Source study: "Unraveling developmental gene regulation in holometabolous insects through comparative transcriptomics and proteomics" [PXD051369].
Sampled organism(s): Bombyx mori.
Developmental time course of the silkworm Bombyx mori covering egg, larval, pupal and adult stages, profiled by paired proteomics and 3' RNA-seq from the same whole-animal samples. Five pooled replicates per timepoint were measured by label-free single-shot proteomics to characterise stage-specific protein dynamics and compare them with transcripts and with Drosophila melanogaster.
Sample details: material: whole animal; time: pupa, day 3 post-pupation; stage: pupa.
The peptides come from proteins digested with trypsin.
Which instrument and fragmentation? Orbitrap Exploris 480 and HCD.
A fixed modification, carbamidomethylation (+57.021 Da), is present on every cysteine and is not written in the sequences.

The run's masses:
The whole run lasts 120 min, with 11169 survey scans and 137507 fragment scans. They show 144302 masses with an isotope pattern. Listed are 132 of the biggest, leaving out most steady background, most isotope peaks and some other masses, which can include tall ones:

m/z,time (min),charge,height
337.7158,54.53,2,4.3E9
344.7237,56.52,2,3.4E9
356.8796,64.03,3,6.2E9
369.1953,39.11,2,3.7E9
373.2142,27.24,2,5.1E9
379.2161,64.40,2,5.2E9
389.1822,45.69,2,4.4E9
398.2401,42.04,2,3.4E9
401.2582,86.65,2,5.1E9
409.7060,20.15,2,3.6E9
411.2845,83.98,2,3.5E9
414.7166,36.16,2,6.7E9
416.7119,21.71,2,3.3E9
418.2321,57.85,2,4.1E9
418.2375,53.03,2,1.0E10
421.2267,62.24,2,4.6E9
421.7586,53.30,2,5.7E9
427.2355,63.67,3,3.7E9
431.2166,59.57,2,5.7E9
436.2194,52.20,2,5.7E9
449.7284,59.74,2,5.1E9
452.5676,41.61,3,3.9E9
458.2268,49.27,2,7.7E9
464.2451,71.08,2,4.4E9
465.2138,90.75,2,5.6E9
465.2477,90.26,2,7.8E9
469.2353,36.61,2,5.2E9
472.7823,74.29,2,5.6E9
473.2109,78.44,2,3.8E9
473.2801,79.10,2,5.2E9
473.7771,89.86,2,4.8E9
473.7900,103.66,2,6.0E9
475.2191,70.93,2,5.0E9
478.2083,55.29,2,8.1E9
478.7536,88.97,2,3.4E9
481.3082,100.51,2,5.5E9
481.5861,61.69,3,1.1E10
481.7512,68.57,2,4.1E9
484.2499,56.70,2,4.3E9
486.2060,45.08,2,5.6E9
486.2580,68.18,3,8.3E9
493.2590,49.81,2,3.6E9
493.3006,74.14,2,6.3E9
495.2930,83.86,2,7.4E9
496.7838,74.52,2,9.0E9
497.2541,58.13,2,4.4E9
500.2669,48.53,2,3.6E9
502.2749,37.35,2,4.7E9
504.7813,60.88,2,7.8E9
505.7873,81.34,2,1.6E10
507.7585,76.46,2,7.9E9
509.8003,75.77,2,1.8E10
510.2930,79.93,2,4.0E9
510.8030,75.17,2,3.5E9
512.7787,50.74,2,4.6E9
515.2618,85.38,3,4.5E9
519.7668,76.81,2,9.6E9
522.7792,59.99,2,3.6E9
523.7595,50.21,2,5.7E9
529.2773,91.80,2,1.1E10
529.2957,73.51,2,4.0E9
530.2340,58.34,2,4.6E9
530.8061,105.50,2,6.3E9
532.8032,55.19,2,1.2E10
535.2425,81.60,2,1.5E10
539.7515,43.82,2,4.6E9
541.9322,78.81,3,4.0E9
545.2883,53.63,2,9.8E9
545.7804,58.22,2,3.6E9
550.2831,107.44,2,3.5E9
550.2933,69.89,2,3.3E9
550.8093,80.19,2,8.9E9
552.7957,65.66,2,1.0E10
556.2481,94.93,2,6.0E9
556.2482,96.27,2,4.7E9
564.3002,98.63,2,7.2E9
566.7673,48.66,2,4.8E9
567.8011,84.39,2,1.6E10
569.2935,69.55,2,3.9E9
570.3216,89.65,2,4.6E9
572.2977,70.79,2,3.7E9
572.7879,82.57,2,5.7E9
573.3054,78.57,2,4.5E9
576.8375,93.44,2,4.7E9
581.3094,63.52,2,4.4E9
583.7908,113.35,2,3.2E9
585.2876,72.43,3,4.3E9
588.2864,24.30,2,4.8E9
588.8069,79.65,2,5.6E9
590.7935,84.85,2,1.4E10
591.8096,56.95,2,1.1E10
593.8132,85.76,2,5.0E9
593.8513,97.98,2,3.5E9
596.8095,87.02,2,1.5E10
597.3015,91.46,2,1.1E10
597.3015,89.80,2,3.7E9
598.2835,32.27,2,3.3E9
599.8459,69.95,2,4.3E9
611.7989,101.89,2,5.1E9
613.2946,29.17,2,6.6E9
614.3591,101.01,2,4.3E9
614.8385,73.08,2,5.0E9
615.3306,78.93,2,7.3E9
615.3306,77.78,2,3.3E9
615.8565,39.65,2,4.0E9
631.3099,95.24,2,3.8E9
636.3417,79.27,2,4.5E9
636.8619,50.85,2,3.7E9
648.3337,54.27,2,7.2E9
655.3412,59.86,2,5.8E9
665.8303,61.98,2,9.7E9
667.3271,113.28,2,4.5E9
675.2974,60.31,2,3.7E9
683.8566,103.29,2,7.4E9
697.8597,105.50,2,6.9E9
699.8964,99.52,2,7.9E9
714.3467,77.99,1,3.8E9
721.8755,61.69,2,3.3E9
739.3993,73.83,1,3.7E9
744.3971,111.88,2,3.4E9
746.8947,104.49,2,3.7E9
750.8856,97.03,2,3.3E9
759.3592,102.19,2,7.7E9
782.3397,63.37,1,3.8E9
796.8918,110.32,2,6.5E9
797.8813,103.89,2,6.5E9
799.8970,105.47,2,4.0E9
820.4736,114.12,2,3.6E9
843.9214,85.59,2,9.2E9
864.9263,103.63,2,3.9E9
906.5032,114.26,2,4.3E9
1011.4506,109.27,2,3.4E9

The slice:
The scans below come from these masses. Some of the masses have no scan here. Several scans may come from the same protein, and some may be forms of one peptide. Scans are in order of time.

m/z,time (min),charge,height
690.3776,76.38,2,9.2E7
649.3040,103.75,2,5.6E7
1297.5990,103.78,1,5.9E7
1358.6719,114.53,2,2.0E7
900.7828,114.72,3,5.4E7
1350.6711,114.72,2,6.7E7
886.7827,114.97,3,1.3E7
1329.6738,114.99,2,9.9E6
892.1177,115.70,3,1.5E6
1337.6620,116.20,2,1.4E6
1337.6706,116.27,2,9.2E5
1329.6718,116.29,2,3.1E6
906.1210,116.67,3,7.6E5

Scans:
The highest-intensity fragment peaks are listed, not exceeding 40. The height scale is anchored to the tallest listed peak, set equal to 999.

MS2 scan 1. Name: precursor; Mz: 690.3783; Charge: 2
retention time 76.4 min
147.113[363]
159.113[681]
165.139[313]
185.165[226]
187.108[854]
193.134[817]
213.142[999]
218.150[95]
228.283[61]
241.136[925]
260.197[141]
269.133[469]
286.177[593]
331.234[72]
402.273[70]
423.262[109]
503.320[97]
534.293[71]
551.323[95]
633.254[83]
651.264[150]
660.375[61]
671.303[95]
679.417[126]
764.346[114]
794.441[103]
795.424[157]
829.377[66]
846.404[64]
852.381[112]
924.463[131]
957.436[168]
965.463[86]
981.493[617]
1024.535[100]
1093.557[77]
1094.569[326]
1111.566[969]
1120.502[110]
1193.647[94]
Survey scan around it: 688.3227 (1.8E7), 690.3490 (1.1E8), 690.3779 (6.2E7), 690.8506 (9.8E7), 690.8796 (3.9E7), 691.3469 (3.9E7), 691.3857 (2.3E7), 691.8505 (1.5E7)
Proposed peptides:
#1 SVVIGEYETAIAK (confidence 0.99)
From: Low molecular mass lipoprotein PBMHP-6 (P09334)
Assignments: y1 = 147.11 | a2 = 159.11 | b2 = 187.11 | y2 = 218.15 | b3 = 286.18 | y3 = 331.23 | y4 = 402.27 | y5 = 503.32 | y7 = 795.42 | y8 = 924.46 | y9 = 981.49 | y10 = 1094.57 | y11 = 1193.65

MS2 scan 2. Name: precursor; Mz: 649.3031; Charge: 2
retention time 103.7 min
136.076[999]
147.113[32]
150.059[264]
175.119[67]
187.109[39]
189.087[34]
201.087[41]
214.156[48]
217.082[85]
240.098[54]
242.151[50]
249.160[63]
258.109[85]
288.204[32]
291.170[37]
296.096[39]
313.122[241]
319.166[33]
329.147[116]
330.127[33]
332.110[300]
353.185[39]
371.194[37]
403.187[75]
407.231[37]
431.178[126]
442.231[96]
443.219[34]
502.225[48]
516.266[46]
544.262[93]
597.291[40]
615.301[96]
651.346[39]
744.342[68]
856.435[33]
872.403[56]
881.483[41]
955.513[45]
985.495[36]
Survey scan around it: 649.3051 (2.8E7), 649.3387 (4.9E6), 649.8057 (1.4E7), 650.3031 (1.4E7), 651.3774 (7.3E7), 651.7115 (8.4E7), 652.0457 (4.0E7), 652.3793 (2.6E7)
Proposed peptides:
#1 TDDVLAEQLYM (confidence 0.99)
From: Low molecular mass lipoprotein PBMHP-6 (P09334)
Assignments: imm. Y = 136.08 | y1 = 150.06 | a2 = 189.09 | int. AE = 201.09 | int. QL-CO = 214.16 | b2 = 217.08 | int. EQ-H2O = 240.10 | int. QL = 242.15 | int. EQ = 258.11 | y2 = 313.12 | int. AEQ = 329.15 | b3 = 332.11 | int. EQL-H2O = 353.19 | int. EQL = 371.19 | b4 = 431.18 | int. LAEQ = 442.23 | a5 = 516.27 | b5 = 544.26 | b6-H2O = 597.29 | b6 = 615.30 | b7 = 744.34 | b8 = 872.40 | b9 = 985.50

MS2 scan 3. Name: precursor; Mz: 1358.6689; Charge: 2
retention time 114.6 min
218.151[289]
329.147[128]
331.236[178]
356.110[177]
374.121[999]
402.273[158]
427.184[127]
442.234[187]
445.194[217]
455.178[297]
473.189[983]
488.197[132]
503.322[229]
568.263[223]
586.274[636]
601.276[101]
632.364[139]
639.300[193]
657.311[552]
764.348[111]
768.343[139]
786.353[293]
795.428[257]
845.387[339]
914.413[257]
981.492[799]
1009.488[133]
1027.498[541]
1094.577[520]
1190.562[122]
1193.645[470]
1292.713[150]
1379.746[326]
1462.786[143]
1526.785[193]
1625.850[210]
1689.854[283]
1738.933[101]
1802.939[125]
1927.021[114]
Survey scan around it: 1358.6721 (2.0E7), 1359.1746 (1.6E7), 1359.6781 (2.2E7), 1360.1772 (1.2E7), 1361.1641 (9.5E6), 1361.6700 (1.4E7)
Relative to scan 1, this peptide measures about 1336.58 Da heavier. Shared peaks include scan 1's y2, y3, y4, y5, y7, y9, y10 and y11.
Proposed peptides:
#1 (+42.01)-TDDVLAEQLYM(+15.99)SVVIGEYETAIAK (confidence 0.90)
From: Low molecular mass lipoprotein PBMHP-6 (P09334)
Assignments: y2 = 218.15 | int. AEQ = 329.15 | y3 = 331.24 | b3-H2O = 356.11 | b3 = 374.12 | y4 = 402.27 | int. LAEQ = 442.23 | a4 = 445.19 | b4-H2O = 455.18 | b4 = 473.19 | y5 = 503.32 | b5-H2O = 568.26 | b5 = 586.27 | y6 = 632.36 | b6-H2O = 639.30 | b6 = 657.31 | b7-H2O = 768.34 | b7 = 786.35 | y7 = 795.43 | b8 = 914.41 | y9 = 981.49 | b9-H2O = 1009.49 | b9 = 1027.50 | y10 = 1094.58 | b10 = 1190.56 | y11 = 1193.65 | y12 = 1292.71 | y13 = 1379.75 | y14-CH4SO = 1462.79 | y14 = 1526.79 | y15-CH4SO = 1625.85 | y15 = 1689.85 | y16-CH4SO = 1738.93 | y16 = 1802.94

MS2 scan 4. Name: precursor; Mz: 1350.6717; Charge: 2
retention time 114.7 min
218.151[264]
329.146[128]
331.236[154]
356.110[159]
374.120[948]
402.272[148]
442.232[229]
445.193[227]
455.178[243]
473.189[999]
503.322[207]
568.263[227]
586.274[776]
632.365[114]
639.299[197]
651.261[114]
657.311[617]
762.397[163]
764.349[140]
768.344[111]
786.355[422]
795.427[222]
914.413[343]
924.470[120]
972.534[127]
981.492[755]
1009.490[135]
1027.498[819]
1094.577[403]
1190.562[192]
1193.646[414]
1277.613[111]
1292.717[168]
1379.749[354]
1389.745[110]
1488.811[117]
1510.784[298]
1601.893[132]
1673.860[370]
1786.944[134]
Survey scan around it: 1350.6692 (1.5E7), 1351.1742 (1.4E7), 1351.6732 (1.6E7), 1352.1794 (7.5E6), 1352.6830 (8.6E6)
Compared with scan 3, the neutral mass is about 15.99 Da lighter. Recurring here: that scan's y5, y6, y7, y9, y10, y11, y12 and y13. Shifted by that mass: scan 3's y14 to 1510.78, y15 to 1673.86, y16 to 1786.94.
Proposed peptides:
#1 (+42.01)-TDDVLAEQLYMSVVIGEYETAIAK (confidence 0.85)
From: Low molecular mass lipoprotein PBMHP-6 (P09334)
Assignments: y2 = 218.15 | int. AEQ = 329.15 | y3 = 331.24 | b3-H2O = 356.11 | b3 = 374.12 | y4 = 402.27 | int. LAEQ = 442.23 | a4 = 445.19 | b4-H2O = 455.18 | b4 = 473.19 | y5 = 503.32 | b5-H2O = 568.26 | b5 = 586.27 | y6 = 632.37 | b6-H2O = 639.30 | b6 = 657.31 | b7-H2O = 768.34 | b7 = 786.36 | y7 = 795.43 | b8 = 914.41 | y8 = 924.47 | y9 = 981.49 | b9-H2O = 1009.49 | b9 = 1027.50 | y10 = 1094.58 | b10 = 1190.56 | y11 = 1193.65 | y12 = 1292.72 | y13 = 1379.75 | y14 = 1510.78 | y15 = 1673.86 | y16 = 1786.94

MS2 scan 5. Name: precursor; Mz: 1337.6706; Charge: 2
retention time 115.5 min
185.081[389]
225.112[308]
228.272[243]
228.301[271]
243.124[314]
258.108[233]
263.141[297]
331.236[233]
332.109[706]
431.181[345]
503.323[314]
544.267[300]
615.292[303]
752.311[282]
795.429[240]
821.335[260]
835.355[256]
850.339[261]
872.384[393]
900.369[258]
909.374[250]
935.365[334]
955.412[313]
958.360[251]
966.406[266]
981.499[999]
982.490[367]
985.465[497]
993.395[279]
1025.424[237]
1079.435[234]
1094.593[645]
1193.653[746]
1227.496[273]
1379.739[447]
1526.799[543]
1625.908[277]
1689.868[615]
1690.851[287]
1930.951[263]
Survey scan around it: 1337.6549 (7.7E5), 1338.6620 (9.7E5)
Compared with scan 3, this peptide measures about 42.00 Da lighter. Recurring here: that scan's y5, y7, y9, y10, y11, y13, y14 and y15. Moved by the same mass: that scan's b5 to 544.27.
Proposed peptides:
#1 TDDVLAEQLYM(+15.99)SVVIGEYETAIAK (confidence 0.99)
From: Low molecular mass lipoprotein PBMHP-6 (P09334)
Assignments: y3 = 331.24 | b3 = 332.11 | b4 = 431.18 | y5 = 503.32 | b5 = 544.27 | b6 = 615.29 | y7 = 795.43 | b8 = 872.38 | y9 = 981.50 | b9 = 985.47 | y10 = 1094.59 | y11 = 1193.65 | y13 = 1379.74 | y14 = 1526.80 | y15 = 1689.87 | y17 = 1930.95

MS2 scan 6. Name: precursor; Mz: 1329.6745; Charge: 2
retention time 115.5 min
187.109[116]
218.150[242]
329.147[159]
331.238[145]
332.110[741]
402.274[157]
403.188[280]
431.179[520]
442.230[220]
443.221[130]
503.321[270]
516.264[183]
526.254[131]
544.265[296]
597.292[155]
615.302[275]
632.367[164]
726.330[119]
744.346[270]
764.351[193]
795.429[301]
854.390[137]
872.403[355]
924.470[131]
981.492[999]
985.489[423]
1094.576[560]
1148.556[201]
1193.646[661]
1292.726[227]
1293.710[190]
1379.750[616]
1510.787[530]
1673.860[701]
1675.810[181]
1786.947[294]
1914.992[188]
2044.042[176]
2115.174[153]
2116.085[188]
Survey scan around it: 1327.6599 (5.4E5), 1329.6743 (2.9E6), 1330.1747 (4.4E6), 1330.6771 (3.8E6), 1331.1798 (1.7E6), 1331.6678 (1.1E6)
Against scan 5, this peptide measures about 15.99 Da lighter. The peaks in common include scan 5's b8, y3, y5, y7, y9, y10, y11 and y13. Moved by the same mass: that scan's y14 to 1510.79, y15 to 1673.86, y17 to 1914.99.
Proposed peptides:
#1 TDDVLAEQLYMSVVIGEYETAIAK (confidence 0.90)
From: Low molecular mass lipoprotein PBMHP-6 (P09334)
Assignments: int. SV = 187.11 | y2 = 218.15 | int. AEQ = 329.15 | y3 = 331.24 | b3 = 332.11 | y4 = 402.27 | b4 = 431.18 | int. LAEQ = 442.23 | y5 = 503.32 | b5-H2O = 526.25 | b5 = 544.27 | b6-H2O = 597.29 | b6 = 615.30 | y6 = 632.37 | b7-H2O = 726.33 | b7 = 744.35 | y7 = 795.43 | b8-H2O = 854.39 | b8 = 872.40 | y8 = 924.47 | y9 = 981.49 | b9 = 985.49 | y10 = 1094.58 | b10 = 1148.56 | y11 = 1193.65 | y12 = 1292.73 | y13 = 1379.75 | y14 = 1510.79 | y15 = 1673.86 | y16 = 1786.95 | y17 = 1914.99 | y18 = 2044.04

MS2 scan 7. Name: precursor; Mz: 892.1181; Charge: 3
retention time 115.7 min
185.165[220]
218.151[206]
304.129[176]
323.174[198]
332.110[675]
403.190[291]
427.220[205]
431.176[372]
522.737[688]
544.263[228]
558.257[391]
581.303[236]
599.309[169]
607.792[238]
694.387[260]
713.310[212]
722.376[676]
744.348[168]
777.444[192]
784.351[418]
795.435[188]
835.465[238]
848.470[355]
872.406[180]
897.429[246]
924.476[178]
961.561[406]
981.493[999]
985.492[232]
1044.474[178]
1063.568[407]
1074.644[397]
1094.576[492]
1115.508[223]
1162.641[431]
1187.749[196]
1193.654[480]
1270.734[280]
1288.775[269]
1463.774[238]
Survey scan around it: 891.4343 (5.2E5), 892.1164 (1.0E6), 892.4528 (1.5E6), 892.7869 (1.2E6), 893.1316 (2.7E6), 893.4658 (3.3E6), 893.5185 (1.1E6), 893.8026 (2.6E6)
Same neutral mass as scan 5, at another charge and at about the same time. Shared peaks include scan 5's b3, b4, b5, y7, y9, y10 and y11.
Proposed peptides:
#1 TDDVLAEQLYM(+15.99)SVVIGEYETAIAK (confidence 0.90)
From: Low molecular mass lipoprotein PBMHP-6 (P09334)
Assignments: y2 = 218.15 | b3 = 332.11 | b4 = 431.18 | b5 = 544.26 | b7 = 744.35 | y7 = 795.44 | b8 = 872.41 | y8 = 924.48 | y9 = 981.49 | b9 = 985.49 | y10 = 1094.58 | y11 = 1193.65

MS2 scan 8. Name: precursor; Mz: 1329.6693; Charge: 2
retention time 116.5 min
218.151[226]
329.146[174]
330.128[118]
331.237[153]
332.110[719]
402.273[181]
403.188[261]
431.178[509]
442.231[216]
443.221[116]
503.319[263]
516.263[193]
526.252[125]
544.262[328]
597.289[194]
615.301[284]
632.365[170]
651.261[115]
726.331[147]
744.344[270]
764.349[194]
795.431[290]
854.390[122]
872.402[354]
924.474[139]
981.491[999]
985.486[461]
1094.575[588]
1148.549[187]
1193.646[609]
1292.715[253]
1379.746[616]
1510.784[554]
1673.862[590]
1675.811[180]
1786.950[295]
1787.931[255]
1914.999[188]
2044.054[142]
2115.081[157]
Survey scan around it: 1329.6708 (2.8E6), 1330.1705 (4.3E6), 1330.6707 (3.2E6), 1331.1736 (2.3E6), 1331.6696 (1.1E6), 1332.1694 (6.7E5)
Same precursor as scan 6. The peaks in common include scan 6's y11, y12, y13, y14, y15, y16, y17 and y18.
Proposed peptides:
#1 TDDVLAEQLYMSVVIGEYETAIAK (confidence 0.99)
From: Low molecular mass lipoprotein PBMHP-6 (P09334)
Assignments: y2 = 218.15 | int. AEQ = 329.15 | int. DDV = 330.13 | y3 = 331.24 | b3 = 332.11 | y4 = 402.27 | b4 = 431.18 | int. LAEQ = 442.23 | y5 = 503.32 | b5-H2O = 526.25 | b5 = 544.26 | b6-H2O = 597.29 | b6 = 615.30 | y6 = 632.37 | b7-H2O = 726.33 | b7 = 744.34 | y7 = 795.43 | b8-H2O = 854.39 | b8 = 872.40 | y8 = 924.47 | y9 = 981.49 | b9 = 985.49 | y10 = 1094.58 | b10 = 1148.55 | y11 = 1193.65 | y12 = 1292.72 | y13 = 1379.75 | y14 = 1510.78 | y15 = 1673.86 | y16 = 1786.95 | y17 = 1915.00 | y18 = 2044.05 | y19 = 2115.08

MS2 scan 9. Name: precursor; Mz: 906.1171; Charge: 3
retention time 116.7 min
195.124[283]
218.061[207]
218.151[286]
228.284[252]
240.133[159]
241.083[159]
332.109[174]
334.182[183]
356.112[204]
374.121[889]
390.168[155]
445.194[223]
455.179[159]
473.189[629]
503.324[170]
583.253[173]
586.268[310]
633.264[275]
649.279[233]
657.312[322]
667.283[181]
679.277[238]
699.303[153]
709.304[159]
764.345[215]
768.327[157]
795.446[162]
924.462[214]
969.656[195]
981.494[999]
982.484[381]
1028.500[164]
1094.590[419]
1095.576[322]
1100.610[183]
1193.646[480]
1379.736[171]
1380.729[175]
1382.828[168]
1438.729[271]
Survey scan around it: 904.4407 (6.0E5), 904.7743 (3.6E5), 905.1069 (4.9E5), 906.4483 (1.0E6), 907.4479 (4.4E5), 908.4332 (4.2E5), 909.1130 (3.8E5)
Proposed peptides:
#1 (+42.01)-TDDVLAEQLYM(+15.99)SVVIGEYETAIAK (confidence 0.40)
From: Low molecular mass lipoprotein PBMHP-6 (P09334), if the peptide is right
Assignments: y2 = 218.15 | b2-H2O = 241.08 | b3-H2O = 356.11 | b3 = 374.12 | a4 = 445.19 | b4-H2O = 455.18 | b4 = 473.19 | y5 = 503.32 | b5 = 586.27 | b6 = 657.31 | y8 = 924.46 | y9 = 981.49 | y11 = 1193.65 | y13 = 1379.74 | y13 isotope = 1380.73

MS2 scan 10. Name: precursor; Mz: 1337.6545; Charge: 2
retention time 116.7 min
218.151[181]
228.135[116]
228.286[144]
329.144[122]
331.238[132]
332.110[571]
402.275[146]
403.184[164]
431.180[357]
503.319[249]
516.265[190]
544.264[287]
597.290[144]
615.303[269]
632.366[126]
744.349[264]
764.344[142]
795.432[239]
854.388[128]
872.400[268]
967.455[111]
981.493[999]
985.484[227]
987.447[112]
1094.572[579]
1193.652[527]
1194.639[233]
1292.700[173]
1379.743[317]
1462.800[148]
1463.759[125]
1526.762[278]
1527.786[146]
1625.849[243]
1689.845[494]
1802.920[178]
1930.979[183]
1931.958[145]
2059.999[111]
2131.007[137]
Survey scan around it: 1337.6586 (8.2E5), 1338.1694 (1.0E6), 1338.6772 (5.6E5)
Same precursor as scan 5. The peaks in common include that scan's y5, y7, y9, y10, y11, y13, y15 and y17.
Proposed peptides:
#1 TDDVLAEQLYM(+15.99)SVVIGEYETAIAK (confidence 0.90)
From: Low molecular mass lipoprotein PBMHP-6 (P09334)
Assignments: y2 = 218.15 | int. AEQ = 329.14 | y3 = 331.24 | b3 = 332.11 | y4 = 402.28 | a4 = 403.18 | b4 = 431.18 | y5 = 503.32 | a5 = 516.27 | b5 = 544.26 | b6-H2O = 597.29 | b6 = 615.30 | y6 = 632.37 | b7 = 744.35 | y7 = 795.43 | b8-H2O = 854.39 | b8 = 872.40 | b9-H2O = 967.46 | y9 = 981.49 | b9 = 985.48 | y10 = 1094.57 | y11 = 1193.65 | y12 = 1292.70 | y13 = 1379.74 | y14 = 1526.76 | y15-CH4SO = 1625.85 | y15 = 1689.85 | y16 = 1802.92 | y17 = 1930.98 | y18 = 2060.00

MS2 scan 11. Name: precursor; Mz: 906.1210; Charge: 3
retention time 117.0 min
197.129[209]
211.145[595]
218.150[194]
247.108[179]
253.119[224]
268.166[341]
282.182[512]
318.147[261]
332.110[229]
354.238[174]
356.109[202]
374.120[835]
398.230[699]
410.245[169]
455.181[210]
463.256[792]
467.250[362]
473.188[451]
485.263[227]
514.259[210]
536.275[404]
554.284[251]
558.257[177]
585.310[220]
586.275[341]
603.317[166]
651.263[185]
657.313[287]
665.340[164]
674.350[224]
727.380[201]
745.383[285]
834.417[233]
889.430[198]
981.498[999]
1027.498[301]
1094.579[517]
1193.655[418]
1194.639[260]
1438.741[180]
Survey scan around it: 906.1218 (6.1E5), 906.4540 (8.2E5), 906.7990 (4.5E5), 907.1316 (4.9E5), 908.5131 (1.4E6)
Proposed peptides:
#1 (+42.01)-TDDVLAEQLYM(+15.99)SVVIGEYETAIAK (confidence 0.35)
From: Low molecular mass lipoprotein PBMHP-6 (P09334), if the peptide is right
Assignments: y2 = 218.15 | b3-H2O = 356.11 | b3 = 374.12 | b4-H2O = 455.18 | b4 = 473.19 | b5 = 586.28 | b6 = 657.31 | y9 = 981.50 | b9 = 1027.50 | y10 = 1094.58 | y11 = 1193.66

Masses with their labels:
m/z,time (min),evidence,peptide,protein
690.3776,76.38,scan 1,SVVIGEYETAIAK,Low molecular mass lipoprotein PBMHP-6 (P09334)
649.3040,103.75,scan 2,TDDVLAEQLYM,Low molecular mass lipoprotein PBMHP-6 (P09334)
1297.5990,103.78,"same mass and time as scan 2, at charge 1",TDDVLAEQLYM,Low molecular mass lipoprotein PBMHP-6 (P09334)
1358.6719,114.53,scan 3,(+42.01)-TDDVLAEQLYM(+15.99)SVVIGEYETAIAK,Low molecular mass lipoprotein PBMHP-6 (P09334)
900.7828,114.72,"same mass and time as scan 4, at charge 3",(+42.01)-TDDVLAEQLYMSVVIGEYETAIAK,Low molecular mass lipoprotein PBMHP-6 (P09334)
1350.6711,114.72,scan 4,(+42.01)-TDDVLAEQLYMSVVIGEYETAIAK,Low molecular mass lipoprotein PBMHP-6 (P09334)
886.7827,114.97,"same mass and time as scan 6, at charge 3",TDDVLAEQLYMSVVIGEYETAIAK,Low molecular mass lipoprotein PBMHP-6 (P09334)
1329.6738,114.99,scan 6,TDDVLAEQLYMSVVIGEYETAIAK,Low molecular mass lipoprotein PBMHP-6 (P09334)
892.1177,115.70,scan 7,TDDVLAEQLYM(+15.99)SVVIGEYETAIAK,Low molecular mass lipoprotein PBMHP-6 (P09334)
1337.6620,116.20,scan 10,TDDVLAEQLYM(+15.99)SVVIGEYETAIAK,Low molecular mass lipoprotein PBMHP-6 (P09334)
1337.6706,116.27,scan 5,TDDVLAEQLYM(+15.99)SVVIGEYETAIAK,Low molecular mass lipoprotein PBMHP-6 (P09334)
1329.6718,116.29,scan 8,TDDVLAEQLYMSVVIGEYETAIAK,Low molecular mass lipoprotein PBMHP-6 (P09334)
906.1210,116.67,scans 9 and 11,(+42.01)-TDDVLAEQLYM(+15.99)SVVIGEYETAIAK (only a guess),"Low molecular mass lipoprotein PBMHP-6 (P09334), if the peptide is right"

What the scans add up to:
- Scans 1, 2, 3, 4, 5, 6, 7, 8 and 10: 3 peptides of Low molecular mass lipoprotein PBMHP-6 (P09334). These scans cover residues 25-48 of its 256 residues. Scans 9 and 11 may belong here too.